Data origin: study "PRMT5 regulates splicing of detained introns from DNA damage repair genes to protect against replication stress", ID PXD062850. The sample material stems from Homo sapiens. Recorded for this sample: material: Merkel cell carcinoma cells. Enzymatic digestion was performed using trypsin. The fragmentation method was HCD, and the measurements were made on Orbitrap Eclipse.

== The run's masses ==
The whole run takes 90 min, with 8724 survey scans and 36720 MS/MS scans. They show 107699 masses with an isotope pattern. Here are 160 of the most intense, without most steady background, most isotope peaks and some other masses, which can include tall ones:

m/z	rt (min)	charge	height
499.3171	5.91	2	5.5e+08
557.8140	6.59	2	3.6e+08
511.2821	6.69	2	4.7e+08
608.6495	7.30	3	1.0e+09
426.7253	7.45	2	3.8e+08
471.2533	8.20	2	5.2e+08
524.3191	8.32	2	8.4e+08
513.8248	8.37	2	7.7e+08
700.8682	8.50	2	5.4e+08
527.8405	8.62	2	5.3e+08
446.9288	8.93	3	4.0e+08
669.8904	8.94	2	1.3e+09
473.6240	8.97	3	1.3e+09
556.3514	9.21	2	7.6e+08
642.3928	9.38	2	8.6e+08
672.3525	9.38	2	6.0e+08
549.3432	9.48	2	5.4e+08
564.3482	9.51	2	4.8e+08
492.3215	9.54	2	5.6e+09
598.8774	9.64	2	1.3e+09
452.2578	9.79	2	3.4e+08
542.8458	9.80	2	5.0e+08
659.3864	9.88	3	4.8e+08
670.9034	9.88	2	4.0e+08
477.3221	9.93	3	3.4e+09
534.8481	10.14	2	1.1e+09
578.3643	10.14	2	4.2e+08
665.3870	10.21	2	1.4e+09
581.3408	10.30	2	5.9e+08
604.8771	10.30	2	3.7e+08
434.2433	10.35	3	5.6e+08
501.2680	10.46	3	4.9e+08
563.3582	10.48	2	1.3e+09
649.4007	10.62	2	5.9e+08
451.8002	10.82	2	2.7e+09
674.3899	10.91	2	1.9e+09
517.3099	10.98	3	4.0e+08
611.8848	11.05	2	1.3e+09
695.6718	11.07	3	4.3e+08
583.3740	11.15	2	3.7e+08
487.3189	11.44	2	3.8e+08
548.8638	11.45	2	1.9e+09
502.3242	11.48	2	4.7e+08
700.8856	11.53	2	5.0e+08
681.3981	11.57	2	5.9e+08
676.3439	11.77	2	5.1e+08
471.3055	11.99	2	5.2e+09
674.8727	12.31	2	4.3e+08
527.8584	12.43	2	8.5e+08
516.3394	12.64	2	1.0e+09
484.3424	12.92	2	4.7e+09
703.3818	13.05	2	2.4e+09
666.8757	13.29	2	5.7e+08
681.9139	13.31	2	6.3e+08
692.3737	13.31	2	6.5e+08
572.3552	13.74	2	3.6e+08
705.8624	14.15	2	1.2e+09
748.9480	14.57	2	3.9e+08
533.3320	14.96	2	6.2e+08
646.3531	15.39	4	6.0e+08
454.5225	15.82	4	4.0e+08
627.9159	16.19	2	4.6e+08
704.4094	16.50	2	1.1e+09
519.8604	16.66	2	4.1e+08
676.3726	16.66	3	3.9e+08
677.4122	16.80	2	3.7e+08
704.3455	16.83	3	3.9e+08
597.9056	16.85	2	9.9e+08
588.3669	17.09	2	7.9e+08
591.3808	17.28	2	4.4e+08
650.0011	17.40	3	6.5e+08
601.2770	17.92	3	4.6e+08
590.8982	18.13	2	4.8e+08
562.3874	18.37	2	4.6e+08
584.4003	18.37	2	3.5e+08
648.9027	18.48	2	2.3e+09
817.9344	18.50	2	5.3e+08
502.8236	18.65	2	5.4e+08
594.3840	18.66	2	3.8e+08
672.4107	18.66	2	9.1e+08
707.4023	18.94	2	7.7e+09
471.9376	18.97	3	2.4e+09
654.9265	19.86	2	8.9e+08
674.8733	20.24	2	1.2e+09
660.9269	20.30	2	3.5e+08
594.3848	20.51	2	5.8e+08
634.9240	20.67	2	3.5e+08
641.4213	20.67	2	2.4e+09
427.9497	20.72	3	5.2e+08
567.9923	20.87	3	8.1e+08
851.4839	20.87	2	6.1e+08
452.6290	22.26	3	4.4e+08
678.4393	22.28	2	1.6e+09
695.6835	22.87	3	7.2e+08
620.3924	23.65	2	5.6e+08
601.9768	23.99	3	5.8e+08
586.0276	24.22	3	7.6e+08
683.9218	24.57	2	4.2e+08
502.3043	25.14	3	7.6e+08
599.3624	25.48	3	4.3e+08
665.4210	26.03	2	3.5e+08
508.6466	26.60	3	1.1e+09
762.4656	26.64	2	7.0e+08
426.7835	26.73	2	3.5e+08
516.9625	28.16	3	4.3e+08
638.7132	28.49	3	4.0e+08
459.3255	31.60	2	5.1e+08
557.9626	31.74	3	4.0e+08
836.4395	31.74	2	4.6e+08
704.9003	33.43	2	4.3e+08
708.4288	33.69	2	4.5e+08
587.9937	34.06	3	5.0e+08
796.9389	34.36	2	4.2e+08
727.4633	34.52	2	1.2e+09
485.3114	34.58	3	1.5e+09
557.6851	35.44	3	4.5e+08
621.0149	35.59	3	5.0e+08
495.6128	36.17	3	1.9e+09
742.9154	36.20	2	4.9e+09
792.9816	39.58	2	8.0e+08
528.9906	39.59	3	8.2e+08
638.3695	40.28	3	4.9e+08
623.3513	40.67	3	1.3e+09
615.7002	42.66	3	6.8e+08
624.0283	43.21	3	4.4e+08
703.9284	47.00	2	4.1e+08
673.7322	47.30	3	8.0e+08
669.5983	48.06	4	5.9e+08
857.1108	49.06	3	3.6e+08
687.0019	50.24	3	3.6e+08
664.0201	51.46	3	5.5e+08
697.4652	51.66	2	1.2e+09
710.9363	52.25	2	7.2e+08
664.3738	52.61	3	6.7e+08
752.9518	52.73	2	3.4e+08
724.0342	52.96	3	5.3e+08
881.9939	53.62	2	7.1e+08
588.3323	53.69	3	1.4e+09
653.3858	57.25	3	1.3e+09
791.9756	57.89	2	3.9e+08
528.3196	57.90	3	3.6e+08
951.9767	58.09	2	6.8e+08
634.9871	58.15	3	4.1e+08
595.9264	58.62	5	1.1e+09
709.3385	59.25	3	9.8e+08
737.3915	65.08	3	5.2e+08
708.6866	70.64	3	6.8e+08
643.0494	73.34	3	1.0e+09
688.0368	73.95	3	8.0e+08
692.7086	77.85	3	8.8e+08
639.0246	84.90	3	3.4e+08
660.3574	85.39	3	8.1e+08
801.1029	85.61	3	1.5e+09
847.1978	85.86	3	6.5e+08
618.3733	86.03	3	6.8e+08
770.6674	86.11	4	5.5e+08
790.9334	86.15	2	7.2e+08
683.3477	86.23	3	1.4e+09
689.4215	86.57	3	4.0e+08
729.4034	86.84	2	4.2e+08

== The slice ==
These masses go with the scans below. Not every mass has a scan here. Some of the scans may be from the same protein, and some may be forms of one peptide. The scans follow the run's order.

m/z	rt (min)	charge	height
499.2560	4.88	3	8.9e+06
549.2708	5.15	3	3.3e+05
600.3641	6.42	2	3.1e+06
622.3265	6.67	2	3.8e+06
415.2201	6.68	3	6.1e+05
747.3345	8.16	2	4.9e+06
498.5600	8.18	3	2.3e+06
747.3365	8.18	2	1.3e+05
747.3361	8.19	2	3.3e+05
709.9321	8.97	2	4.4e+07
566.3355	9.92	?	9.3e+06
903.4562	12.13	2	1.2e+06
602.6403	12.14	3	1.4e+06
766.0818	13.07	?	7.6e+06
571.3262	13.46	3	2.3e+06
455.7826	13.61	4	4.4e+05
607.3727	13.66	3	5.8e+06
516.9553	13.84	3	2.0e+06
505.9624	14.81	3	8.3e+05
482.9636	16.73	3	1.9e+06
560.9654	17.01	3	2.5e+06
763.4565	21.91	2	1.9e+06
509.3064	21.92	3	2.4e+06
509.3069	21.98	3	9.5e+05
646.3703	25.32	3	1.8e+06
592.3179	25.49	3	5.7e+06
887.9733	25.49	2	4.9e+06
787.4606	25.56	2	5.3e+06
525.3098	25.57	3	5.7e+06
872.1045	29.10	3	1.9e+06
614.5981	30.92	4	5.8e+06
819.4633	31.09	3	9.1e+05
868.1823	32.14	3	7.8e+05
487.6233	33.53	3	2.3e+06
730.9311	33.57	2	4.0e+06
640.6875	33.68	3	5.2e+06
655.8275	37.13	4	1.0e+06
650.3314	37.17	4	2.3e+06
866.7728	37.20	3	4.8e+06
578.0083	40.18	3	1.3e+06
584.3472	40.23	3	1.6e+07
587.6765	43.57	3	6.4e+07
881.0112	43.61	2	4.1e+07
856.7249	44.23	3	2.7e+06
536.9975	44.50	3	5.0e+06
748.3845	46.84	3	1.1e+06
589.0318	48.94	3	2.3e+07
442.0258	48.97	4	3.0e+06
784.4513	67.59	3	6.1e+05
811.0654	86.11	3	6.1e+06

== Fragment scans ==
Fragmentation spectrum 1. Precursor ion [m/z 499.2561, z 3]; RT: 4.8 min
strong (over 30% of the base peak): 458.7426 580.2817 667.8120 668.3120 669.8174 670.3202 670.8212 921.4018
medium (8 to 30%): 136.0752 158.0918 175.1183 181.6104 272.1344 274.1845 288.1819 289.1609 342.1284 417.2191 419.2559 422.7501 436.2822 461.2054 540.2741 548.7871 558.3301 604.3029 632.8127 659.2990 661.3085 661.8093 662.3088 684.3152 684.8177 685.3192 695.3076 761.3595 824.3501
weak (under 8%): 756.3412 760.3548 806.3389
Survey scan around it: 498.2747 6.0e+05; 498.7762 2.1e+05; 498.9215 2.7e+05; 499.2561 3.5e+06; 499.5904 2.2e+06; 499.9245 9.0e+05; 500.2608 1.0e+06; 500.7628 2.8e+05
Ions assigned: 175.12 is y1 +R | 289.16 is y3 +GG | 417.22 is y4 +Q | 580.28 is y5 +Y | 695.31 is y6 +D | 824.35 is y7 +E | 921.40 is y8 +P | 461.21 is y8²⁺ | 419.26 is b1 +[TMTpro]-N | 288.18 is b2²⁺ +R | 458.74 is b5²⁺ +PED | 540.27 is b6²⁺ +Y | 604.30 is b7²⁺ +Q | 632.81 is b8²⁺ +G | 158.09 is y1-NH3 | 272.13 is y3-NH3 | 806.34 is y7-H2O | 558.33 is b2-NH3 | 342.13 is int. PED | 136.08 is immonium Y
Assignment: [TMTpro]-NRPEDYQGGR - almost certain

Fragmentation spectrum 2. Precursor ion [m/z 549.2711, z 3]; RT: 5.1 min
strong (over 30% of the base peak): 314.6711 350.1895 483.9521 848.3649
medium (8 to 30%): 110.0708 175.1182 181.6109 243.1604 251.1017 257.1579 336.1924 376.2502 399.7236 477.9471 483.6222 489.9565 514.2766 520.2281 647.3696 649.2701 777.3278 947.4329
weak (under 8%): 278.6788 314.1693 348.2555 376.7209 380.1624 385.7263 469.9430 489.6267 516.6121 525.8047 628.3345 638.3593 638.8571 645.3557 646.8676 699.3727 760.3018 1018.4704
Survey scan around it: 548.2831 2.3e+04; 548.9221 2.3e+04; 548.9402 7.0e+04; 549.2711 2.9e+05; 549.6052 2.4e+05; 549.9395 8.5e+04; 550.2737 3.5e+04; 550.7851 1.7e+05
Ions assigned: 175.12 is y1 +R | 520.23 is y4 +GQC[Carbamidomethyl] | 649.27 is y5 +E | 777.33 is y6 +Q | 848.36 is y7 +A | 947.43 is y8 +V | 1018.47 is y9 +A | 376.25 is b1 +[TMTpro]-A | 257.16 is b2²⁺ +H | 628.33 is b3 +D | 314.67 is b3²⁺ | 699.37 is b4 +A | 350.19 is b4²⁺ | 399.72 is b5²⁺ +V | 760.30 is y6-NH3 | 380.16 is y6-H2O²⁺ | 348.26 is a1 | 110.07 is immonium H
Assignment: [TMTpro]-AHDAVAQEGQC[Carbamidomethyl]R - almost certain

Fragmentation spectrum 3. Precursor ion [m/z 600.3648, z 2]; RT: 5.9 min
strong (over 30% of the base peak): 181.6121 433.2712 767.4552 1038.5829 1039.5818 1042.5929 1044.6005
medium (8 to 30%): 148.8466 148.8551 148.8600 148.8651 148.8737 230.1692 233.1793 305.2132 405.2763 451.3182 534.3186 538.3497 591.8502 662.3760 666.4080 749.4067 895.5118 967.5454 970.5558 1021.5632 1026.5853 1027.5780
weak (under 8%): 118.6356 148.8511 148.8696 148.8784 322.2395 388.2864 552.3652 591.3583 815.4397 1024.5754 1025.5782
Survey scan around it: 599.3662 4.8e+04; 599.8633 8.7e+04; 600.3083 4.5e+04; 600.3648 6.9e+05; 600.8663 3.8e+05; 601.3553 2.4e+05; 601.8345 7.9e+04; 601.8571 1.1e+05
Ions assigned: 451.32 is y1 +K[TMTpro] | 552.37 is y2 +T | 666.41 is y4 +GG | 534.32 is b3 +[TMTpro]-AAS | 749.41 is b6 +GGT | 591.36 is precursor-H2O²⁺ | 591.85 is precursor-NH3²⁺ | 305.21 is tag ion
Assignment: [TMTpro]-AASGGTK[TMTpro] - less likely

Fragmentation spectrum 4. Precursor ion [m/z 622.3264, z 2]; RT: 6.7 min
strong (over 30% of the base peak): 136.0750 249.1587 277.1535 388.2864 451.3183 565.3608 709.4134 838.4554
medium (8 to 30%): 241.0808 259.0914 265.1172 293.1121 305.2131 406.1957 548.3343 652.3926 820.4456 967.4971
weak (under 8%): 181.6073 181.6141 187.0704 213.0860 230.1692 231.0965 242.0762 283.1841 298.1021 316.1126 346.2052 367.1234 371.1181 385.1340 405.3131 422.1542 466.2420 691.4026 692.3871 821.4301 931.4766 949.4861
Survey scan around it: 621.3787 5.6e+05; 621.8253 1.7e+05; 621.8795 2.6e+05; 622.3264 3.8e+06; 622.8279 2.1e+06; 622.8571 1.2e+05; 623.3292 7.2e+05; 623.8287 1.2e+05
Ions assigned: 451.32 is y1 +K[TMTpro] | 565.36 is y2 +N | 652.39 is y3 +S | 709.41 is y4 +G | 838.46 is y5 +E | 967.50 is y6 +E | 277.15 is b2 +LY | 406.20 is b3 +E | 548.33 is y2-NH3 | 691.40 is y4-H2O | 692.39 is y4-NH3 | 346.21 is y4-H2O²⁺ | 820.45 is y5-H2O | 821.43 is y5-NH3 | 949.49 is y6-H2O | 249.16 is a2 | 187.07 is int. EG | 231.10 is int. EE-CO | 241.08 is int. EE-H2O | 259.09 is int. EE | 265.12 is int. YE-CO | 293.11 is int. YE | 298.10 is int. EEG-H2O | 316.11 is int. EEG | 422.15 is int. YEE | 136.08 is immonium Y | 305.21 is tag ion
Assignment: LYEEGSNK[TMTpro] - almost certain

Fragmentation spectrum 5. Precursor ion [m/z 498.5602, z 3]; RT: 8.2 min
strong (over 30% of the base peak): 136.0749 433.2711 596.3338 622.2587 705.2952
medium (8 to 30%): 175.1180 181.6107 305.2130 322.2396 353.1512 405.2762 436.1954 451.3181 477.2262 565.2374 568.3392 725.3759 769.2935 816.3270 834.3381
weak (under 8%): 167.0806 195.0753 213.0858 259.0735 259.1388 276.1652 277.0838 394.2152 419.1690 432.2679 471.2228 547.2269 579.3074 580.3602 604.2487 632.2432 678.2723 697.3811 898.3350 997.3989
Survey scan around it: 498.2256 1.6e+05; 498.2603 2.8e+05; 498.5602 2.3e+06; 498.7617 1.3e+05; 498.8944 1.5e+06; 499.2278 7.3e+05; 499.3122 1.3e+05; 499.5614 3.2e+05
Ions assigned: 175.12 is y1 +R | 276.17 is y2 +T | 436.20 is y3 +C[Carbamidomethyl] | 565.24 is y4 +E | 622.26 is y5 +G | 769.29 is y6 +M[Oxidation] | 898.34 is y7 +E | 433.27 is b1 +[TMTpro]-Q | 596.33 is b2 +Y | 725.38 is b3 +E | 259.14 is y2-NH3 | 419.17 is y3-NH3 | 547.23 is y4-H2O | 604.25 is y5-H2O | 705.30 is y6-CH4SO | 834.34 is y7-CH4SO | 997.40 is y8-CH4SO | 579.31 is b2-NH3 | 405.28 is a1 | 568.34 is a2 | 697.38 is a3 | 477.23 is precursor-CH4SO³⁺ | 259.07 is int. EM[Oxidation]-H2O | 277.08 is int. EM[Oxidation] | 136.07 is immonium Y | 305.21 is tag ion
Assignment: [TMTpro]-QYEM[Oxidation]GEC[Carbamidomethyl]TR - almost certain

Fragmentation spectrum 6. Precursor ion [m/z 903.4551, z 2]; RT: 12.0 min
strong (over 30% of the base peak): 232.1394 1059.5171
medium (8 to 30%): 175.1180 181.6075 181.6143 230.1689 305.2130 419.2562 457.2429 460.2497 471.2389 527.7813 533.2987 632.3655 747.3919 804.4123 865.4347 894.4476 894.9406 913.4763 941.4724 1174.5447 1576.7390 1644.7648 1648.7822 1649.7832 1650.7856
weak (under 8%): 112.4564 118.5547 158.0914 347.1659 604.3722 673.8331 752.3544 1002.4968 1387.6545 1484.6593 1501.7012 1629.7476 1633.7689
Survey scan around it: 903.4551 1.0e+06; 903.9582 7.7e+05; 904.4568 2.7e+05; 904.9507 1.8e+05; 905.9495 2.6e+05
Ions assigned: 175.12 is y1 +R | 232.14 is y2 +G | 347.17 is y3 +D | 460.25 is y4 +L | 752.35 is y6 +YE | 865.43 is y7 +L | 1002.50 is y8 +H | 1059.52 is y9 +G | 1174.54 is y10 +D | 1387.65 is y12 +NV | 419.26 is b1 +[TMTpro]-N | 533.30 is b2 +N | 632.37 is b3 +V | 747.39 is b4 +D | 804.41 is b5 +G | 941.47 is b6 +H | 471.24 is b6²⁺ | 527.78 is b7²⁺ +L | 673.83 is b9²⁺ +YE | 158.09 is y1-NH3 | 604.37 is a3 | 913.48 is a6 | 894.45 is precursor-H2O²⁺ | 894.94 is precursor-NH3²⁺ | 305.21 is tag ion
Assignment: [TMTpro]-NNVDGHLYELDGR - almost certain

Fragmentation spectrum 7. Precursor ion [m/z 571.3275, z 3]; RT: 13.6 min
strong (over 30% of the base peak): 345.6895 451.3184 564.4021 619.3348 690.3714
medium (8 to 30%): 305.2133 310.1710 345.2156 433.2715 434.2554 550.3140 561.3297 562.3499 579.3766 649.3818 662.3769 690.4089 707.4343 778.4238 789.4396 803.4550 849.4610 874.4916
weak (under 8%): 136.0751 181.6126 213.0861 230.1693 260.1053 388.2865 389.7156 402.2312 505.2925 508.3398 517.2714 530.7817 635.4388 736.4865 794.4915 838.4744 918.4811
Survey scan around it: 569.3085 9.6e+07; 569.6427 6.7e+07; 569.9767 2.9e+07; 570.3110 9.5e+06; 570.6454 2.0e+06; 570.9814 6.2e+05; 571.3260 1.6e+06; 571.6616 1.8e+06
Ions assigned: 451.32 is y1 +K[TMTpro] | 579.38 is y2 +Q | 707.43 is y3 +Q | 838.47 is y4 +M | 434.26 is b1 +[TMTpro]-E | 505.29 is b2 +A | 619.33 is b3 +N | 690.37 is b4 +A | 803.46 is b5 +L | 874.49 is b6 +A | 562.35 is y2-NH3 | 690.41 is y3-NH3 | 662.38 is a4 | 260.11 is int. MQ | 305.21 is tag ion
Assignment: [TMTpro]-EANALAMQQK[TMTpro] - almost certain

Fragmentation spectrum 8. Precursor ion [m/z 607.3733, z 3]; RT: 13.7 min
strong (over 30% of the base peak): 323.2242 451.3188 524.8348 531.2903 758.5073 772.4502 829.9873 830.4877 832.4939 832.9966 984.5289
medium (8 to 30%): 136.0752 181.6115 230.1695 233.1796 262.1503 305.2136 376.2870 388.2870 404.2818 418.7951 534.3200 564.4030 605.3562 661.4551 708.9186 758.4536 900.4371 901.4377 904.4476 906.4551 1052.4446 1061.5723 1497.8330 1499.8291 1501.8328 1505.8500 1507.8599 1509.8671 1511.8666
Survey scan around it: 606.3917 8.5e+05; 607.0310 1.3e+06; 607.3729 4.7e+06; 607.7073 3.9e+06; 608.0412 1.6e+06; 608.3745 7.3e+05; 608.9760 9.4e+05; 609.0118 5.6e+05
Ions assigned: 451.32 is y1 +K[TMTpro] | 772.45 is y4 +SSF | 984.53 is y6 +PD | 708.92 is y7²⁺ +K[TMTpro] | 404.28 is b1 +[TMTpro]-V | 418.80 is b2²⁺ +K[TMTpro] | 524.83 is b4²⁺ +PD | 376.29 is a1 | 305.21 is tag ion
Assignment: [TMTpro]-VK[TMTpro]PDSSFK[TMTpro] - highly likely

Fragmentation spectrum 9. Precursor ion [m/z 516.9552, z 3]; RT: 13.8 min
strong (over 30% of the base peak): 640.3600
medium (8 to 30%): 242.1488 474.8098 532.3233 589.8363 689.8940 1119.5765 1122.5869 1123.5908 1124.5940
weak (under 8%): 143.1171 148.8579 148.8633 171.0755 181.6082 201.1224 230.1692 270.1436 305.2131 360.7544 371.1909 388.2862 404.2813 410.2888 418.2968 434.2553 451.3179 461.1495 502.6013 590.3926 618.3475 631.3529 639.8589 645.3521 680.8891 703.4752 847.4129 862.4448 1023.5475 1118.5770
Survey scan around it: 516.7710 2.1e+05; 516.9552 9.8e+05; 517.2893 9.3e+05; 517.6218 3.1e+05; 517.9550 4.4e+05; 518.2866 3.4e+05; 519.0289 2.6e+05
Ions assigned: 451.32 is y1 +K[TMTpro] | 360.75 is y3²⁺ +IR | 410.29 is y4²⁺ +V | 474.81 is y5²⁺ +E | 532.32 is y6²⁺ +D | 589.84 is y7²⁺ +D | 640.36 is y8²⁺ +T | 689.89 is y9²⁺ +V | 171.08 is b2 +[Acetyl]-GA | 270.14 is b3 +V | 371.19 is b4 +T | 590.39 is y2-NH3 | 703.48 is y3-NH3 | 631.35 is y8-H2O²⁺ | 680.89 is y9-H2O²⁺ | 242.15 is a3 | 201.12 is int. VT | 461.15 is int. TDDE | 305.21 is tag ion
Assignment: [Acetyl]-GAVTDDEVIRK[TMTpro] - almost certain

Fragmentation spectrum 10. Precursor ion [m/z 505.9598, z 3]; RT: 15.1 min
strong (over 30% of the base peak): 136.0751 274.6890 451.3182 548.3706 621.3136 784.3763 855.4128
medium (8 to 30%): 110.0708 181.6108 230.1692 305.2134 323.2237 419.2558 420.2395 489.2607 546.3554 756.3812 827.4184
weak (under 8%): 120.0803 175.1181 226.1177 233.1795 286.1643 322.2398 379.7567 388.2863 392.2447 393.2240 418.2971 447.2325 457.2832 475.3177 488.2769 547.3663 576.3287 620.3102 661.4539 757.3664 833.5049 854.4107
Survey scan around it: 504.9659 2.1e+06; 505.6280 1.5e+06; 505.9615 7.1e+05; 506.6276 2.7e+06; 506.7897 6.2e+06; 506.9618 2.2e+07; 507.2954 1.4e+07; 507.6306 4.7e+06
Ions assigned: 451.32 is y1 +K[TMTpro] | 548.37 is y2 +P | 274.69 is y2²⁺ | 661.45 is y3 +I | 419.26 is b1 +[TMTpro]-N | 621.31 is b3 +SD | 784.38 is b4 +Y | 855.41 is b5 +A | 488.28 is b2-H2O | 489.26 is b2-NH3 | 756.38 is a4 | 827.42 is a5 | 136.08 is immonium Y | 305.21 is tag ion
Assignment: [TMTpro]-NSDYAIPK[TMTpro] - almost certain

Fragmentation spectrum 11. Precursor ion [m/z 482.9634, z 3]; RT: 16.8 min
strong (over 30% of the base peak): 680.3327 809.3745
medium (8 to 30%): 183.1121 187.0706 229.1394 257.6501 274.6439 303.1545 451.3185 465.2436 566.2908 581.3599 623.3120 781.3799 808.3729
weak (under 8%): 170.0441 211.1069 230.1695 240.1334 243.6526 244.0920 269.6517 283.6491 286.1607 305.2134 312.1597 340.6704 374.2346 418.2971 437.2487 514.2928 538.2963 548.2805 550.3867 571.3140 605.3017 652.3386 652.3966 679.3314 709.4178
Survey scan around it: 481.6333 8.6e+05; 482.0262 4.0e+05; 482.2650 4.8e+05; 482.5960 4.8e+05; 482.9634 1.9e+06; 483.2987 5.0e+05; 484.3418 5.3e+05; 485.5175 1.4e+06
Ions assigned: 451.32 is y1 +K[TMTpro] | 550.39 is y2 +V | 418.30 is b1 +[TMTpro]-L | 581.36 is b2 +Y | 652.40 is b3 +A | 709.42 is b4 +G | 305.21 is tag ion
Assignment: [TMTpro]-LYAGSTVK[TMTpro] - highly likely

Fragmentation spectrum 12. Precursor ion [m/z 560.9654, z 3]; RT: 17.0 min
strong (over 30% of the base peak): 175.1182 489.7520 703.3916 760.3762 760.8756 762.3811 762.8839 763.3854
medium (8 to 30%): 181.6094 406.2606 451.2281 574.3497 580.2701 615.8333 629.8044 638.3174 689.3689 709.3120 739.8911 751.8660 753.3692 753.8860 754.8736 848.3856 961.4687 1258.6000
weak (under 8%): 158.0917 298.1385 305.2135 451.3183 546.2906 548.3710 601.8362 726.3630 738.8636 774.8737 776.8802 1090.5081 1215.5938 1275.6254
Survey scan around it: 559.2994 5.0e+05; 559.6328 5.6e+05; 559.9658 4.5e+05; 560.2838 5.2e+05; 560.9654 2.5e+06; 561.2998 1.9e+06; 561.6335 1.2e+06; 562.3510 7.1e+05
Ions assigned: 175.12 is y1 +R | 451.23 is y3 +FE | 580.27 is y4 +E | 709.31 is y5 +E | 489.75 is y7²⁺ +IR | 1275.63 is y10 +PAE | 638.32 is y10²⁺ | 406.26 is b1 +[TMTpro]-T | 574.35 is b3 +PA | 703.39 is b4 +E | 615.83 is b8²⁺ | 689.37 is b9²⁺ +F | 753.89 is b10²⁺ +E | 158.09 is y1-NH3 | 848.39 is y6-NH3 | 961.47 is y7-NH3 | 1090.51 is y8-NH3 | 1258.60 is y10-NH3 | 629.80 is y10-NH3²⁺ | 298.14 is int. PAE | 305.21 is tag ion
Assignment: [TMTpro]-TPAEIREEFER - almost certain

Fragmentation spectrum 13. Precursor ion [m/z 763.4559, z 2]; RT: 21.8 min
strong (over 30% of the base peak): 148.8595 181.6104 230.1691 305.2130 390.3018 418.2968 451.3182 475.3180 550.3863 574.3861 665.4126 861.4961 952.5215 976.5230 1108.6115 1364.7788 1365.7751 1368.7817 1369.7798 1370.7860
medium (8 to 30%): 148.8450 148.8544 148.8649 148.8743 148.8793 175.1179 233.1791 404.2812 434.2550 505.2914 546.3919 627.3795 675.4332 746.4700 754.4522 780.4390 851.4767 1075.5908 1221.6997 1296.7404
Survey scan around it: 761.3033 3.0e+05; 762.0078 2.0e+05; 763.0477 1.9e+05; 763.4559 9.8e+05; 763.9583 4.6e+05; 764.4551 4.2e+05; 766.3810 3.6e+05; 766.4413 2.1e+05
Ions assigned: 451.32 is y1 +K[TMTpro] | 550.39 is y2 +V | 665.41 is y3 +D | 780.44 is y4 +N[Deamidated] | 851.48 is y5 +A | 952.52 is y6 +T | 1108.61 is y8 +GV | 418.30 is b1 +[TMTpro]-L | 475.32 is b2 +G | 574.39 is b3 +V | 675.43 is b4 +T | 746.47 is b5 +A | 861.50 is b6 +N[Deamidated] | 976.52 is b7 +D | 1075.59 is b8 +V | 390.30 is a1 | 546.39 is a3 | 754.45 is precursor-H2O²⁺ | 305.21 is tag ion
Assignment: [TMTpro]-LGVTAN[Deamidated]DVK[TMTpro] - almost certain

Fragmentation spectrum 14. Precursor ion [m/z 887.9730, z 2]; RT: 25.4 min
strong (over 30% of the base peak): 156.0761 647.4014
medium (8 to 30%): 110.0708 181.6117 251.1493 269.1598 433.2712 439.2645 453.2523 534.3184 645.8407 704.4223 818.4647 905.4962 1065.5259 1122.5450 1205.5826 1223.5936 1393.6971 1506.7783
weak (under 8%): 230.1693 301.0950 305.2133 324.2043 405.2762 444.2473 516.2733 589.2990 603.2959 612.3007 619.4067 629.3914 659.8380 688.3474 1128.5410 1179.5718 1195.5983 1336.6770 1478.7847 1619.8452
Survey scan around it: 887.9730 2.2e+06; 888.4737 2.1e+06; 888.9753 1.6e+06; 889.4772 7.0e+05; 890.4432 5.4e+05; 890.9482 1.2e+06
Ions assigned: 156.08 is y1 +H | 269.16 is y2 +I | 439.26 is y4 +GL | 1128.54 is y11 | 433.27 is b1 +[TMTpro]-Q | 534.32 is b2 +T | 647.40 is b3 +I | 704.42 is b4 +G | 818.46 is b5 +N | 905.50 is b6 +S | 1065.53 is b7 +C[Carbamidomethyl] | 1122.55 is b8 +G | 1223.59 is b9 +T | 1336.68 is b10 +I | 1393.70 is b11 +G | 1506.78 is b12 +L | 251.15 is y2-H2O | 629.39 is b3-H2O | 1205.58 is b9-H2O | 405.28 is a1 | 619.41 is a3 | 1195.60 is a9 | 1478.78 is a12 | 110.07 is immonium H | 305.21 is tag ion
Assignment: [TMTpro]-QTIGNSC[Carbamidomethyl]GTIGLIH - almost certain

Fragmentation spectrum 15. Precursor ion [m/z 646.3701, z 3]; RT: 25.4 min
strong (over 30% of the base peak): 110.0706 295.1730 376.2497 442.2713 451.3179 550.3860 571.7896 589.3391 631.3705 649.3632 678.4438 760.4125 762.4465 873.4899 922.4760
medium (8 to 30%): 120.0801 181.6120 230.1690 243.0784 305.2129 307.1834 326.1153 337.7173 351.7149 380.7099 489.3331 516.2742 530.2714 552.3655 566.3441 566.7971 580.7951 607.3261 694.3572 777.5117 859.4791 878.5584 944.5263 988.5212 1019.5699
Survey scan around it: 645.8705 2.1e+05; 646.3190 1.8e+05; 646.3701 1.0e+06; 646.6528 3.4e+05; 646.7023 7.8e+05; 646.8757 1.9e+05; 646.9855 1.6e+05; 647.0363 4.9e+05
Ions assigned: 451.32 is y1 +K[TMTpro] | 550.39 is y2 +V | 678.44 is y3 +Q | 777.51 is y4 +V | 878.56 is y5 +T | 376.25 is b1 +[TMTpro]-A | 489.33 is b2 +L | 649.36 is b3 +C[Carbamidomethyl] | 762.45 is b4 +L | 922.48 is b5 +C[Carbamidomethyl] | 530.27 is b6²⁺ +H | 580.80 is b7²⁺ +T | 694.36 is b9²⁺ +VQ | 571.79 is b7-H2O²⁺ | 110.07 is immonium H | 305.21 is tag ion
Assignment: [TMTpro]-ALC[Carbamidomethyl]LC[Carbamidomethyl]HTVQVK[TMTpro] - almost certain

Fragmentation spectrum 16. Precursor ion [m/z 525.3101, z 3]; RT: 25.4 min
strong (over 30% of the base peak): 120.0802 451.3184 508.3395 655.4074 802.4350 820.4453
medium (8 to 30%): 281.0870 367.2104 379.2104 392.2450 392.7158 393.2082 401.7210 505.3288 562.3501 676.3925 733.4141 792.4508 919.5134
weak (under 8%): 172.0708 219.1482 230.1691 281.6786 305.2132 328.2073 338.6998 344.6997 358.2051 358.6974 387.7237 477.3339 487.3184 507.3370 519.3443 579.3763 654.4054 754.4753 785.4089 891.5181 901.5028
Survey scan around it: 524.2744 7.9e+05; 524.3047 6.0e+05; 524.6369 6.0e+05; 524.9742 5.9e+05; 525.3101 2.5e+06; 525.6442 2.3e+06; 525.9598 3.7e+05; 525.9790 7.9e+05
Ions assigned: 451.32 is y1 +K[TMTpro] | 508.34 is y2 +G | 655.41 is y3 +F | 328.21 is y3²⁺ | 754.48 is y4 +V | 392.25 is b1 +[TMTpro]-S | 505.33 is b2 +I | 562.35 is b3 +G | 676.39 is b4 +N | 733.41 is b5 +G | 820.45 is b6 +S | 919.51 is b7 +V | 487.32 is b2-H2O | 802.44 is b6-H2O | 901.50 is b7-H2O | 477.33 is a2 | 792.45 is a6 | 891.52 is a7 | 172.07 is int. GN | 120.08 is immonium F | 305.21 is tag ion
Assignment: [TMTpro]-SIGNGSVFGK[TMTpro] - almost certain

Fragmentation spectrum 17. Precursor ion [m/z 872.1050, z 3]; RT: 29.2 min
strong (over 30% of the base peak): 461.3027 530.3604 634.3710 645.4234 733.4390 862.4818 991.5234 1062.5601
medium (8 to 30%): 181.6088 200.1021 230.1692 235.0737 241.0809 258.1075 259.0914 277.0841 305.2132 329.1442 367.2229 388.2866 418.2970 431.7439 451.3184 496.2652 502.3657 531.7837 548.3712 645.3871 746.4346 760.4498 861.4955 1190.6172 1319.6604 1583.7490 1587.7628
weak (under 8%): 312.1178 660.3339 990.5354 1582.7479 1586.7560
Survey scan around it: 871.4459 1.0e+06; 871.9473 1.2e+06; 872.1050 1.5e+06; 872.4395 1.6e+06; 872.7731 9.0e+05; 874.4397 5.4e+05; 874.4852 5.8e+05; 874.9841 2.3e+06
Ions assigned: 548.37 is y2 +K[TMTpro]P | 645.42 is y3 +P | 760.45 is y4 +D | 861.50 is y5 +T | 990.54 is y6 +E | 418.30 is b1 +[TMTpro]-L | 634.37 is b3 +SE | 733.44 is b4 +V | 862.48 is b5 +E | 991.52 is b6 +E | 1062.56 is b7 +A | 1190.62 is b8 +Q | 1319.66 is b9 +E | 530.36 is y2-H2O | 200.10 is int. AQ | 235.07 is int. SM[Oxidation] | 241.08 is int. EE-H2O | 258.11 is int. QE | 259.09 is int. EE | 277.08 is int. M[Oxidation]E | 329.14 is int. EAQ | 645.39 is int. DPK[TMTpro] | 746.43 is int. TDPK[TMTpro] | 305.21 is tag ion
Assignment: [TMTpro]-LSEVEEAQEASM[Oxidation]ETDPK[TMTpro]P - almost certain

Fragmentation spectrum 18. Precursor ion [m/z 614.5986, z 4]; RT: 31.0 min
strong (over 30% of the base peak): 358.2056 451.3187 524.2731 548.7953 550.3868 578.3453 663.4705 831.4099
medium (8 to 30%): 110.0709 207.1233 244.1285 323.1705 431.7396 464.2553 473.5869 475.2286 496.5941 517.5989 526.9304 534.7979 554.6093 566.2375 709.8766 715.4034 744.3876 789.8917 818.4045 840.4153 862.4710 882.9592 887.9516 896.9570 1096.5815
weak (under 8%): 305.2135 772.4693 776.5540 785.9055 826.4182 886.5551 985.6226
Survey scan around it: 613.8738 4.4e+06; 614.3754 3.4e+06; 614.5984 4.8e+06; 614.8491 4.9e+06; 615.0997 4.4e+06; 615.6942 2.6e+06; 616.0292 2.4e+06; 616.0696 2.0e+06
Ions assigned: 451.32 is y1 +K[TMTpro] | 550.39 is y2 +V | 663.47 is y3 +L | 776.55 is y4 +L | 578.35 is b3 +[TMTpro]-TTA | 715.40 is b4 +H | 358.21 is b4²⁺ | 862.47 is b5 +F | 431.74 is b5²⁺ | 1096.58 is b7 +PH | 548.80 is b7²⁺ | 709.88 is b10²⁺ +PPQ | 473.59 is b10³⁺ | 789.89 is b11²⁺ +C[Carbamidomethyl] | 526.93 is b11³⁺ | 840.42 is b12²⁺ +T | 896.96 is b13²⁺ +L | 831.41 is b12-H2O²⁺ | 887.95 is b13-H2O²⁺ | 323.17 is int. PPQ | 110.07 is immonium H | 305.21 is tag ion
Assignment: [TMTpro]-TTAHFPHPPQC[Carbamidomethyl]TLLVK[TMTpro] - almost certain

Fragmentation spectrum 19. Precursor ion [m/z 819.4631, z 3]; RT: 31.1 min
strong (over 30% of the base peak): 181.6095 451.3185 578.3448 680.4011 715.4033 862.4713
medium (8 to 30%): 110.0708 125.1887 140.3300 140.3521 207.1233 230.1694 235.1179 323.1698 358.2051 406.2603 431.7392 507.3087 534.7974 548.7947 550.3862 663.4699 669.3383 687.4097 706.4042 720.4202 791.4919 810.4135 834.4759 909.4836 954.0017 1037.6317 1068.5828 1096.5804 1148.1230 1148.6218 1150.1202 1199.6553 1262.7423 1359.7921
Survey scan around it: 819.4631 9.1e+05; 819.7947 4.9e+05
Ions assigned: 451.32 is y1 +K[TMTpro] | 550.39 is y2 +V | 663.47 is y3 +L | 1037.63 is y6 +C[Carbamidomethyl]TL | 1262.74 is y8 +PQ | 1359.79 is y9 +P | 680.40 is y9²⁺ | 406.26 is b1 +[TMTpro]-T | 507.31 is b2 +T | 578.34 is b3 +A | 715.40 is b4 +H | 358.21 is b4²⁺ | 862.47 is b5 +F | 431.74 is b5²⁺ | 1096.58 is b7 +PH | 548.79 is b7²⁺ | 687.41 is a4 | 834.48 is a5 | 1068.58 is a7 | 207.12 is int. PH-CO | 235.12 is int. PH | 323.17 is int. PPQ | 110.07 is immonium H
Assignment: [TMTpro]-TTAHFPHPPQC[Carbamidomethyl]TLLVK[TMTpro] isolated at M+1 - almost certain

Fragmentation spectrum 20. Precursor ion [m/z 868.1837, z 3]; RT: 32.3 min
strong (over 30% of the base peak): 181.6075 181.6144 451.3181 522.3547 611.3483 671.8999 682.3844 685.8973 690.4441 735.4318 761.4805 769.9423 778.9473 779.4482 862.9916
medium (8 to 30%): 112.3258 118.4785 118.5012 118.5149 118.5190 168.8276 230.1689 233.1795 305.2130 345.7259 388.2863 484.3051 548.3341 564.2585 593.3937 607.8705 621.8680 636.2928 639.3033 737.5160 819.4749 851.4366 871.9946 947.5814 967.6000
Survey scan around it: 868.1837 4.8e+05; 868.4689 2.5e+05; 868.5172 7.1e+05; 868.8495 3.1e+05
Ions assigned: 451.32 is y1 +K[TMTpro] | 522.35 is y2 +A | 593.39 is y3 +A | 690.44 is y4 +P | 345.73 is y4²⁺ | 761.48 is y5 +A | 947.58 is y7 +SV | 737.52 is b1 +[TMTpro]-K[TMTpro] | 967.60 is b3 +TE | 484.31 is b3²⁺ | 548.33 is b4²⁺ +Q | 621.87 is b5²⁺ +F | 685.90 is b6²⁺ +Q | 735.43 is b7²⁺ +V | 778.95 is b8²⁺ +S | 871.99 is b10²⁺ +VS | 607.87 is y10-H2O²⁺ | 671.90 is y11-H2O²⁺ | 769.94 is b8-H2O²⁺ | 819.47 is b9-H2O²⁺ | 862.99 is b10-H2O²⁺ | 305.21 is tag ion | 779.45 is b8²⁺ isotope
Assignment: [TMTpro]-K[TMTpro]TEQFQVSVSVAPAAK[TMTpro] - almost certain

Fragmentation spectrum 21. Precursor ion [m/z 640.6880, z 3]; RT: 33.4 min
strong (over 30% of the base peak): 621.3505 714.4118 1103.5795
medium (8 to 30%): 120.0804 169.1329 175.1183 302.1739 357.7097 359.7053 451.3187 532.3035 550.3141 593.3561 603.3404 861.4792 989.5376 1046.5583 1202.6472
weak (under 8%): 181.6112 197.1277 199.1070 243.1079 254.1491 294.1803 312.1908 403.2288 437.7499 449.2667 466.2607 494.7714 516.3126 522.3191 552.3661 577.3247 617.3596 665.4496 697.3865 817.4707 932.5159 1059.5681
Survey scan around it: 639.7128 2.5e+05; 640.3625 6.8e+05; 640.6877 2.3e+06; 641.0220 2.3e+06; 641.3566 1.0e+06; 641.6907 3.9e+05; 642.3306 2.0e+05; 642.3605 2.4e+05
Ions assigned: 175.12 is y1 +R | 403.23 is y3 +VE | 516.31 is y4 +I | 617.36 is y5 +T | 714.41 is y6 +P | 357.71 is y6²⁺ | 861.48 is y7 +F | 932.52 is y8 +A | 989.54 is y9 +G | 1046.56 is y10 +G | 1103.58 is y11 +G | 1202.65 is y12 +V | 449.27 is b2 +[TMTpro]-GS | 550.31 is b3 +T | 621.35 is b4 +A | 817.47 is b6 +PV | 1059.57 is b10 | 697.39 is y6-NH3 | 532.30 is b3-H2O | 603.34 is b4-H2O | 522.32 is a3 | 593.36 is a4 | 169.13 is int. PV-CO | 197.13 is int. PV | 199.11 is int. PT | 243.11 is int. GGGA | 254.15 is int. PVG | 294.18 is int. PTI-H2O | 312.19 is int. PTI | 120.08 is immonium F
Assignment: [TMTpro]-GSTAPVGGGAFPTIVER - almost certain

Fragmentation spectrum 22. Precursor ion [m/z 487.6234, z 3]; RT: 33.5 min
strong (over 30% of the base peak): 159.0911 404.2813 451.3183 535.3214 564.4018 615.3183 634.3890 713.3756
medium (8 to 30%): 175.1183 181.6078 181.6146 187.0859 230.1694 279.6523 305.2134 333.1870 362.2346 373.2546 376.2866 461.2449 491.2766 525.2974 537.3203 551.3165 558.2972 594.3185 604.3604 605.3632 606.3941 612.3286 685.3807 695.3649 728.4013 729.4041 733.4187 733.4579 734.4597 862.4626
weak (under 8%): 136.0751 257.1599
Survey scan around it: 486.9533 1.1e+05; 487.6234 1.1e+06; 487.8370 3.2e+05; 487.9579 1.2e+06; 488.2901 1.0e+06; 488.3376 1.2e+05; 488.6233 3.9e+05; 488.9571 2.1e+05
Ions assigned: 175.12 is y1 +R | 333.19 is y3 +TG | 461.24 is y4 +Q | 558.30 is y5 +P | 279.65 is y5²⁺ | 615.32 is y6 +G | 728.40 is y7 +L | 404.28 is b1 +[TMTpro]-V | 535.32 is b2 +M | 634.39 is b3 +V | 733.46 is b4 +V | 376.29 is a1 | 606.39 is a3 | 305.21 is tag ion
Assignment: [TMTpro]-VMVVLGPQTGR - almost certain

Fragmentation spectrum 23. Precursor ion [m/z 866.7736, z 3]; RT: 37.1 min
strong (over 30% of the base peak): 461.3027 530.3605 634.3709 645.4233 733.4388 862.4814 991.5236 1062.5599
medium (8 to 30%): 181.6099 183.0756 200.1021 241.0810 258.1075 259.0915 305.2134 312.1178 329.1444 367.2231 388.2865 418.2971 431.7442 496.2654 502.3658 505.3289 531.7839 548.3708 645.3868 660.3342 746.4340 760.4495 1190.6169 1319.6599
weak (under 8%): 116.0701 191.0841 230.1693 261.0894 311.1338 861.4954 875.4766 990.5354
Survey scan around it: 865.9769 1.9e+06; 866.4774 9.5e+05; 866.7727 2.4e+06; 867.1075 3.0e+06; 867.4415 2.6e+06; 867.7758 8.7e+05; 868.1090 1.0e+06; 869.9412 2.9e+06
Compared with scan 17, this peptide measures about 15.99 Da lighter. Shared peaks include that scan's b7, b8, b9, y2, y3, y4, y5 and y6.
Ions assigned: 116.07 is y1 +P | 548.37 is y2 +K[TMTpro] | 645.42 is y3 +P | 760.45 is y4 +D | 861.50 is y5 +T | 990.54 is y6 +E | 418.30 is b1 +[TMTpro]-L | 505.33 is b2 +S | 634.37 is b3 +E | 733.44 is b4 +V | 862.48 is b5 +E | 991.52 is b6 +E | 1062.56 is b7 +A | 1190.62 is b8 +Q | 1319.66 is b9 +E | 530.36 is y2-H2O | 200.10 is int. AQ | 241.08 is int. EE-H2O | 258.11 is int. QE | 259.09 is int. EE | 261.09 is int. ME | 311.13 is int. EAQ-H2O | 329.14 is int. EAQ | 645.39 is int. DPK[TMTpro] | 746.43 is int. TDPK[TMTpro] | 305.21 is tag ion
Assignment: [TMTpro]-LSEVEEAQEASMETDPK[TMTpro]P - almost certain

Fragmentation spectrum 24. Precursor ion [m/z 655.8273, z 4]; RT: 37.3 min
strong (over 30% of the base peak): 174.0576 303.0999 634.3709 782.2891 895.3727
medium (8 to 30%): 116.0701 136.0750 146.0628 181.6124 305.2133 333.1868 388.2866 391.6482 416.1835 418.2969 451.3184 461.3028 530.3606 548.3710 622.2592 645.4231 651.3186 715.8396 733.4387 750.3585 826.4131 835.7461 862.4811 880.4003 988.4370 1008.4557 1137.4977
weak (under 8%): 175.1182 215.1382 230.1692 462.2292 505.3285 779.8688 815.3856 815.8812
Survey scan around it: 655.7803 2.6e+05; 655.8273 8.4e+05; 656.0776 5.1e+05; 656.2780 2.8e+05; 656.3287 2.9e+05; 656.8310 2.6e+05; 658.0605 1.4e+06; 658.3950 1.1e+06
Relative to scan 23, this peptide measures about 21.98 Da heavier. The peaks in common include that scan's b1, b2, b3, b4, b5, y1, y2 and y3.
Ions assigned: 116.07 is y1 +P | 548.37 is y2 +K[TMTpro] | 645.42 is y3 +P | 715.84 is y10²⁺ | 779.87 is y11²⁺ +Q | 815.39 is y12²⁺ +A | 418.30 is b1 +[TMTpro]-L | 505.33 is b2 +S | 634.37 is b3 +E | 733.44 is b4 +V | 862.48 is b5 +E | 530.36 is y2-H2O | 651.32 is precursor-H2O⁴⁺ | 305.21 is tag ion | 815.88 is y12²⁺ isotope
Assignment: [TMTpro]-LSEVEEAQEASMETDPK[TMTpro]P and a sodium ion in place of a proton (+21.982 Da), position not fixed by the fragments - highly likely

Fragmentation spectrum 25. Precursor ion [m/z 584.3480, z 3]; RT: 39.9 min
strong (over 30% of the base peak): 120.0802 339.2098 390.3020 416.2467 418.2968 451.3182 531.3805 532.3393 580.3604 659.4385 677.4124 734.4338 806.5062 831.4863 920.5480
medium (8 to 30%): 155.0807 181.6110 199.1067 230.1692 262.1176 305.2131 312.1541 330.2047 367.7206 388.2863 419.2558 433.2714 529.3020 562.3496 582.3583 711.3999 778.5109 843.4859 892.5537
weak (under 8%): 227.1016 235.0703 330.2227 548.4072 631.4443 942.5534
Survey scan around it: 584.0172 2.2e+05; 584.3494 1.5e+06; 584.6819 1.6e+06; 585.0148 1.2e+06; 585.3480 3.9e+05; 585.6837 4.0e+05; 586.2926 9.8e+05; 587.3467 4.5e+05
Ions assigned: 451.32 is y1 +K[TMTpro] | 580.36 is y2 +E | 677.41 is y3 +P | 339.21 is y3²⁺ | 734.43 is y4 +G | 367.72 is y4²⁺ | 831.49 is y5 +P | 416.25 is y5²⁺ | 418.30 is b1 +[TMTpro]-I | 531.38 is b2 +I | 659.44 is b3 +Q | 806.51 is b4 +F | 920.55 is b5 +N | 562.35 is y2-H2O | 330.20 is y3-H2O²⁺ | 390.30 is a1 | 631.44 is a3 | 778.51 is a4 | 892.55 is a5 | 155.08 is int. PG | 199.11 is int. PE-CO | 227.10 is int. PE | 262.12 is int. FN | 120.08 is immonium F | 305.21 is tag ion
Assignment: [TMTpro]-IIQFNPGPEK[TMTpro] - almost certain

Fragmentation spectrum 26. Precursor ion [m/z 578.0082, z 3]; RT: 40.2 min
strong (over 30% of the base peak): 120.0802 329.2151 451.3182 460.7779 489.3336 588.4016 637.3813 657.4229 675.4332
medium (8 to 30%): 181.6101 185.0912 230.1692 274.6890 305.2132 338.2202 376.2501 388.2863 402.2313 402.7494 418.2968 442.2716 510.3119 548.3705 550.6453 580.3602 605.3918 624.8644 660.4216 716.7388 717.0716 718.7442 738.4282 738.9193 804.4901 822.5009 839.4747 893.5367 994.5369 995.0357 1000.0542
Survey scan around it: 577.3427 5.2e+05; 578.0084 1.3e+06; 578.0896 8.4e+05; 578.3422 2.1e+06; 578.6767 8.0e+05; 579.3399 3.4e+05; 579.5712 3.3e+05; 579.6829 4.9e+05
Ions assigned: 451.32 is y1 +K[TMTpro] | 580.36 is y2 +E | 637.38 is y3 +G | 738.43 is y4 +T | 839.47 is y5 +T | 376.25 is b1 +[TMTpro]-A | 489.33 is b2 +L | 588.40 is b3 +V | 675.43 is b4 +S | 822.50 is b5 +F | 893.54 is b6 +A | 657.42 is b4-H2O | 804.49 is b5-H2O | 120.08 is immonium F | 305.21 is tag ion
Assignment: [TMTpro]-ALVSFATTGEK[TMTpro] - almost certain

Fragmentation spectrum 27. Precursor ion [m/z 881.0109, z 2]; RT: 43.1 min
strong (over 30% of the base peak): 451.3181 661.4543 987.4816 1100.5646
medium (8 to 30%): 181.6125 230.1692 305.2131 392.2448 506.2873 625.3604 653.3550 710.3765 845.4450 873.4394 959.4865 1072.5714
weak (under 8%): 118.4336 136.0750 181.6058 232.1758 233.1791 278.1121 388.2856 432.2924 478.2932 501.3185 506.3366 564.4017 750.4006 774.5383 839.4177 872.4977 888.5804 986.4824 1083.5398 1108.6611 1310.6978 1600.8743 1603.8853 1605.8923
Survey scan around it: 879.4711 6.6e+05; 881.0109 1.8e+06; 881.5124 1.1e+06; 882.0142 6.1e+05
Ions assigned: 451.32 is y1 +K[TMTpro] | 564.40 is y2 +L | 661.45 is y3 +P | 774.54 is y4 +I | 888.58 is y5 +N | 1108.66 is y7 +GY | 392.24 is b1 +[TMTpro]-S | 506.29 is b2 +N | 653.36 is b3 +F | 710.38 is b4 +G | 873.44 is b5 +Y | 987.48 is b6 +N | 1100.56 is b7 +I | 1310.70 is b9 +PL | 1083.54 is b7-NH3 | 478.29 is a2 | 625.36 is a3 | 845.45 is a5 | 959.49 is a6 | 1072.57 is a7 | 872.50 is precursor-NH3²⁺ | 278.11 is int. YN | 136.08 is immonium Y | 305.21 is tag ion
Assignment: [TMTpro]-SNFGYNIPLK[TMTpro] - almost certain

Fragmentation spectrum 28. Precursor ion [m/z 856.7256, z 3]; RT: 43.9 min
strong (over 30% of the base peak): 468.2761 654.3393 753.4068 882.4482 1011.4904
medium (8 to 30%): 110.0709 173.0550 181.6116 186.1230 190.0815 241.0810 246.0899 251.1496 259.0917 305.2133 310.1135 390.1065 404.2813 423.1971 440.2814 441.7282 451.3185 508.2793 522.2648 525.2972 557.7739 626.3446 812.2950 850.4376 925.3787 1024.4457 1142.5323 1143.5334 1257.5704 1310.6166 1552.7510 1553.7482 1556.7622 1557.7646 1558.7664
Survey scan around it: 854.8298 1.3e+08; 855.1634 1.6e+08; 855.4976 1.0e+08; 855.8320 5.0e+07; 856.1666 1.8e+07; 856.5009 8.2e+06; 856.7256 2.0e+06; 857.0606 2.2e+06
Ions assigned: 190.08 is y2 +GN | 468.28 is b1 +[TMTpro]-Y | 525.30 is b2 +G | 654.34 is b3 +E | 753.41 is b4 +V | 882.45 is b5 +E | 1011.49 is b6 +E | 1142.53 is b7 +M | 173.06 is y2-NH3 | 522.26 is y5-NH3 | 440.28 is a1 | 626.34 is a3 | 241.08 is int. EE-H2O | 246.09 is int. MN | 251.15 is int. HL | 259.09 is int. EE | 310.11 is int. GDH | 390.11 is int. C[Carbamidomethyl]DN | 423.20 is int. LGDH | 110.07 is immonium H | 305.21 is tag ion | 1143.53 is b7 isotope
Assignment: [TMTpro]-YGEVEEMNVC[Carbamidomethyl]DNLGDHLVGN - highly likely

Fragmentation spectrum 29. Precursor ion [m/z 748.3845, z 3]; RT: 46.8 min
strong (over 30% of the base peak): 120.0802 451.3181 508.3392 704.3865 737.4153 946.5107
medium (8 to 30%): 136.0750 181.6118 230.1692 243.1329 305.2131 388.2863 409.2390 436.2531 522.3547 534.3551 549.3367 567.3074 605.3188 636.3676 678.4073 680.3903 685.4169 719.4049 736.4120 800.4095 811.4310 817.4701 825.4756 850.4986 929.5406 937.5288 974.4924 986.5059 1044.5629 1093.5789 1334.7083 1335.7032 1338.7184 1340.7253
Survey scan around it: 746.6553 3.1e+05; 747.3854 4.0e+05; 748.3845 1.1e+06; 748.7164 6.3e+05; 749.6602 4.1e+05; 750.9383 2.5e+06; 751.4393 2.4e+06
Ions assigned: 451.32 is y1 +K[TMTpro] | 508.34 is y2 +G | 436.25 is b1 +[TMTpro]-M | 549.34 is b2 +L | 636.37 is b3 +S | 737.42 is b4 +T | 850.50 is b5 +L | 937.53 is b6 +S | 678.41 is y4-CH4SO | 825.48 is y5-CH4SO | 719.40 is b4-H2O | 120.08 is immonium F | 305.21 is tag ion
Assignment: [TMTpro]-MLSTLSQC[Carbamidomethyl]EFSM[Oxidation]GK[TMTpro] - almost certain

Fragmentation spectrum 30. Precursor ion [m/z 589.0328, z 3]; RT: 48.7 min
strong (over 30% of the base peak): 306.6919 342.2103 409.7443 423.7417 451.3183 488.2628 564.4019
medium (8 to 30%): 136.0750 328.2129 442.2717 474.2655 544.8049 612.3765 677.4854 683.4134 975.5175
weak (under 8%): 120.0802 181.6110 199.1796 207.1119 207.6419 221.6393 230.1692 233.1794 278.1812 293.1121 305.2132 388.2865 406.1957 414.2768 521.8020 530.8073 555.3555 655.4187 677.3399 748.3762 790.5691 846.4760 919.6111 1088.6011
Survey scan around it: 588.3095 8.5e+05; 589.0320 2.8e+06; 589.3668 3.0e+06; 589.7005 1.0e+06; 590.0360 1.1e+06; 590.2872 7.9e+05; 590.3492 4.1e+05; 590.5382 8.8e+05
Ions assigned: 451.32 is y1 +K[TMTpro] | 564.40 is y2 +L | 677.49 is y3 +L | 790.57 is y4 +L | 919.61 is y5 +E | 442.27 is b1 +[TMTpro]-H | 221.64 is b1²⁺ | 555.36 is b2 +L | 278.18 is b2²⁺ | 612.38 is b3 +G | 306.69 is b3²⁺ | 683.41 is b4 +A | 342.21 is b4²⁺ | 846.48 is b5 +Y | 423.74 is b5²⁺ | 975.52 is b6 +E | 488.26 is b6²⁺ | 1088.60 is b7 +L | 544.80 is b7²⁺ | 414.28 is a1 | 655.42 is a4 | 293.11 is int. YE | 406.20 is int. YEL | 136.08 is immonium Y | 305.21 is tag ion
Assignment: [TMTpro]-HLGAYELLLK[TMTpro] - almost certain

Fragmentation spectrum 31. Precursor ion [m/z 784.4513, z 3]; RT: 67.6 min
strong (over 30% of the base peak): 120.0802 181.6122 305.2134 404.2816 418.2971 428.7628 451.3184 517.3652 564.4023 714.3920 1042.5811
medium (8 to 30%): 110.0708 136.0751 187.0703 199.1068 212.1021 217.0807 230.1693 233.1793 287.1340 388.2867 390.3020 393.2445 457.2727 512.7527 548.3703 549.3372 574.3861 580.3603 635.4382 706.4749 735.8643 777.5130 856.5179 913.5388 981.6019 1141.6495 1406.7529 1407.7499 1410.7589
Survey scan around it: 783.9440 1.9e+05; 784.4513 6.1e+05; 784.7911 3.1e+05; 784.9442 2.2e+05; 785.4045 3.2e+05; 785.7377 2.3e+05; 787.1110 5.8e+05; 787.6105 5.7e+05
Ions assigned: 451.32 is y1 +K[TMTpro] | 564.40 is y2 +L | 635.44 is y3 +A | 706.47 is y4 +A | 777.51 is y5 +A | 981.60 is y7 +GF | 404.28 is b1 +[TMTpro]-V | 517.37 is b2 +L | 574.39 is b3 +G | 856.52 is b6 +PNA | 913.54 is b7 +G | 1042.58 is b8 +E | 1141.65 is b9 +V | 1410.76 is b12-NH3 | 187.07 is int. GE | 212.10 is int. PN | 287.13 is int. TQG | 120.08 is immonium F | 305.21 is tag ion
Assignment: [TMTpro]-VLGPNAGEVTQGFAAALK[TMTpro] - highly likely

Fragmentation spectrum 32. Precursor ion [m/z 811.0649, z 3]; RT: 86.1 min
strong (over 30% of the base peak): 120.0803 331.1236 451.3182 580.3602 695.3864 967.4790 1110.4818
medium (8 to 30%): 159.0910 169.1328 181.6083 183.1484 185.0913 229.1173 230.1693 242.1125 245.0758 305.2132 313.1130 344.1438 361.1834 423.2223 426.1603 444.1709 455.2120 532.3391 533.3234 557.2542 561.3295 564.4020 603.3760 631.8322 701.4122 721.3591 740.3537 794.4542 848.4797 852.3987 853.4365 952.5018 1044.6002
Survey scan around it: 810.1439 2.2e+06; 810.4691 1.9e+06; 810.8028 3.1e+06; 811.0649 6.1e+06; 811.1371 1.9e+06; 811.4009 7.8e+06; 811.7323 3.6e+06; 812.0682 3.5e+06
Ions assigned: 451.32 is y1 +K[TMTpro] | 580.36 is y2 +E | 695.39 is y3 +D | 794.45 is y4 +V | 185.09 is b2 +[Acetyl]-AA | 242.11 is b3 +G | 444.17 is b5 +SD | 557.25 is b6 +L | 426.16 is b5-H2O | 313.11 is int. NSE-H2O | 331.12 is int. NSE | 344.14 is int. DEV | 120.08 is immonium F | 305.21 is tag ion
Assignment: [Acetyl]-AAGSDLLDEVFFNSEVDEK[TMTpro] - highly likely

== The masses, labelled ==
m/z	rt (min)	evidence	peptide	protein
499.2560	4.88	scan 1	[TMTpro]-NRPEDYQGGR	PDIA6
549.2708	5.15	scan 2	[TMTpro]-AHDAVAQEGQC[Carbamidomethyl]R	UCHL1
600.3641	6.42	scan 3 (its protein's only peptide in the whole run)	[TMTpro]-AASGGTK[TMTpro] (only a guess)	MARCHF6-DT, if the peptide is right (rests on one peptide)
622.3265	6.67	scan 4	LYEEGSNK[TMTpro]	PSMA3
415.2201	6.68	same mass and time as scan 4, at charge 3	LYEEGSNK[TMTpro]	PSMA3
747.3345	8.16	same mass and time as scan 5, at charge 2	[TMTpro]-QYEM[Oxidation]GEC[Carbamidomethyl]TR	U2AF1 (or a close relative)
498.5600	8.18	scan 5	[TMTpro]-QYEM[Oxidation]GEC[Carbamidomethyl]TR	U2AF1 (or a close relative)
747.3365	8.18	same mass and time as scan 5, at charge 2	[TMTpro]-QYEM[Oxidation]GEC[Carbamidomethyl]TR	U2AF1 (or a close relative)
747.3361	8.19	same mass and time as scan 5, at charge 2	[TMTpro]-QYEM[Oxidation]GEC[Carbamidomethyl]TR	U2AF1 (or a close relative)
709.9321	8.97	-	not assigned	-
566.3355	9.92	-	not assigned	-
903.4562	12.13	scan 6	[TMTpro]-NNVDGHLYELDGR	UCHL1
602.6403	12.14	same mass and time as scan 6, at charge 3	[TMTpro]-NNVDGHLYELDGR	UCHL1
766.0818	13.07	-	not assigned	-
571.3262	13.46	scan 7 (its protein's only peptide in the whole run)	[TMTpro]-EANALAMQQK[TMTpro]	RC3H2 (rests on one peptide)
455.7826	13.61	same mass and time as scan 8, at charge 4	[TMTpro]-VK[TMTpro]PDSSFK[TMTpro]	EMC1
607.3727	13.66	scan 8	[TMTpro]-VK[TMTpro]PDSSFK[TMTpro]	EMC1
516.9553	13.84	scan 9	[Acetyl]-GAVTDDEVIRK[TMTpro]	THOC7
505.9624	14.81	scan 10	[TMTpro]-NSDYAIPK[TMTpro]	ATP11A
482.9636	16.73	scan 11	[TMTpro]-LYAGSTVK[TMTpro]	TXNRD1
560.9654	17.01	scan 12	[TMTpro]-TPAEIREEFER	DNAJC11
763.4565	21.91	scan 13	[TMTpro]-LGVTAN[Deamidated]DVK[TMTpro]	MDH1
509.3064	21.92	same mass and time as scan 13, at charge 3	[TMTpro]-LGVTAN[Deamidated]DVK[TMTpro]	MDH1
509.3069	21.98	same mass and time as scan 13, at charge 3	[TMTpro]-LGVTAN[Deamidated]DVK[TMTpro]	MDH1
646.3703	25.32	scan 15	[TMTpro]-ALC[Carbamidomethyl]LC[Carbamidomethyl]HTVQVK[TMTpro]	ATP11A
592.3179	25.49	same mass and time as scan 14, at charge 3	[TMTpro]-QTIGNSC[Carbamidomethyl]GTIGLIH	UCHL1
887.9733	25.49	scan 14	[TMTpro]-QTIGNSC[Carbamidomethyl]GTIGLIH	UCHL1
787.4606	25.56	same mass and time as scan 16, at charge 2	[TMTpro]-SIGNGSVFGK[TMTpro]	MDH1
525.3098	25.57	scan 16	[TMTpro]-SIGNGSVFGK[TMTpro]	MDH1
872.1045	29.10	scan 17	[TMTpro]-LSEVEEAQEASM[Oxidation]ETDPK[TMTpro]P	THOC7
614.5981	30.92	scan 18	[TMTpro]-TTAHFPHPPQC[Carbamidomethyl]TLLVK[TMTpro]	EMC1
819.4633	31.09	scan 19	[TMTpro]-TTAHFPHPPQC[Carbamidomethyl]TLLVK[TMTpro] isolated at M+1	EMC1
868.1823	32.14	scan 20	[TMTpro]-K[TMTpro]TEQFQVSVSVAPAAK[TMTpro]	ITIH4 of Bos taurus, a contaminant
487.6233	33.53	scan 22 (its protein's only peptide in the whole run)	[TMTpro]-VMVVLGPQTGR	GPKOW (rests on one peptide)
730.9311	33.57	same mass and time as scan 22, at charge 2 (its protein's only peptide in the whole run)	[TMTpro]-VMVVLGPQTGR	GPKOW (rests on one peptide)
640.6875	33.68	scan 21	[TMTpro]-GSTAPVGGGAFPTIVER	PDIA6
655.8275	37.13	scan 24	[TMTpro]-LSEVEEAQEASMETDPK[TMTpro]P with a sodium ion in place of a proton (+21.982 Da); the site is not settled	THOC7
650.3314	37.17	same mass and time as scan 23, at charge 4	[TMTpro]-LSEVEEAQEASMETDPK[TMTpro]P	THOC7
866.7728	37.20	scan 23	[TMTpro]-LSEVEEAQEASMETDPK[TMTpro]P	THOC7
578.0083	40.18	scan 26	[TMTpro]-ALVSFATTGEK[TMTpro]	EMC1
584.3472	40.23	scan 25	[TMTpro]-IIQFNPGPEK[TMTpro]	GNPDA1
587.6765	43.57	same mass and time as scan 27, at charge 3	[TMTpro]-SNFGYNIPLK[TMTpro]	PSMA3
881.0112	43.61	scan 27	[TMTpro]-SNFGYNIPLK[TMTpro]	PSMA3
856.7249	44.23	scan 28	[TMTpro]-YGEVEEMNVC[Carbamidomethyl]DNLGDHLVGN	U2AF1
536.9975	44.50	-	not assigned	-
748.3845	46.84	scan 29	[TMTpro]-MLSTLSQC[Carbamidomethyl]EFSM[Oxidation]GK[TMTpro]	THOC7
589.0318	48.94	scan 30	[TMTpro]-HLGAYELLLK[TMTpro]	ITIH4 of Bos taurus, a contaminant
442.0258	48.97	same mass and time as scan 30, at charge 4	[TMTpro]-HLGAYELLLK[TMTpro]	ITIH4 of Bos taurus, a contaminant
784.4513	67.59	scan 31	[TMTpro]-VLGPNAGEVTQGFAAALK[TMTpro]	TXNRD1
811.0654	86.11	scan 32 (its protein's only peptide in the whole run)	[Acetyl]-AAGSDLLDEVFFNSEVDEK[TMTpro]	TAF4 (rests on one peptide)

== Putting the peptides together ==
- Scans 1 and 21: 2 peptides of Protein disulfide-isomerase A6 (PDIA6, Q15084). These scans cover residues 109-118 and 393-409 of its 440 residues.
- Scans 2, 6 and 14: 3 peptides of Ubiquitin carboxyl-terminal hydrolase isozyme L1 (UCHL1, P09936). These scans cover residues 84-97, 142-153 and 166-178 of its 223 residues.
- Scans 4 and 27: 2 peptides of Proteasome subunit alpha type-3 (PSMA3, P25788). These scans cover residues 58-65 and 101-110 of its 255 residues.
- Scans 5 and 28: 2 peptides of Splicing factor U2AF 35 kDa subunit (U2AF1, Q01081). These scans cover residues 93-112 and 157-165 of its 240 residues. 1 of the peptides could also come from a close relative.
- Scans 8, 18, 19 and 26: 3 peptides of ER membrane protein complex subunit 1 (EMC1, Q8N766). These scans cover residues 320-330, 564-571 and 577-592 of its 993 residues.
- Scans 9, 17, 23, 24 and 29: 3 peptides of THO complex subunit 7 (THOC7, Q6I9Y2). These scans cover residues 2-12, 53-66 and 187-204 of its 204 residues.
- Scans 10 and 15: 2 peptides of Phospholipid-transporting ATPase IH (ATP11A, P98196). These scans cover residues 474-484 and 853-860 of its 1134 residues.
- Scans 11 and 31: 2 peptides of Thioredoxin reductase 1, cytoplasmic (TXNRD1, Q16881). These scans cover residues 507-514 and 590-607 of its 649 residues.
- Scans 13 and 16: 2 peptides of Malate dehydrogenase, cytoplasmic (MDH1, P40925). These scans cover residues 23-32 and 171-179 of its 334 residues.
- Scans 20 and 30: 2 peptides of Inter-alpha-trypsin inhibitor heavy chain H4 (ITIH4, Q3T052, Bos taurus), a common contaminant. These scans cover residues 125-140 and 154-163 of its 916 residues.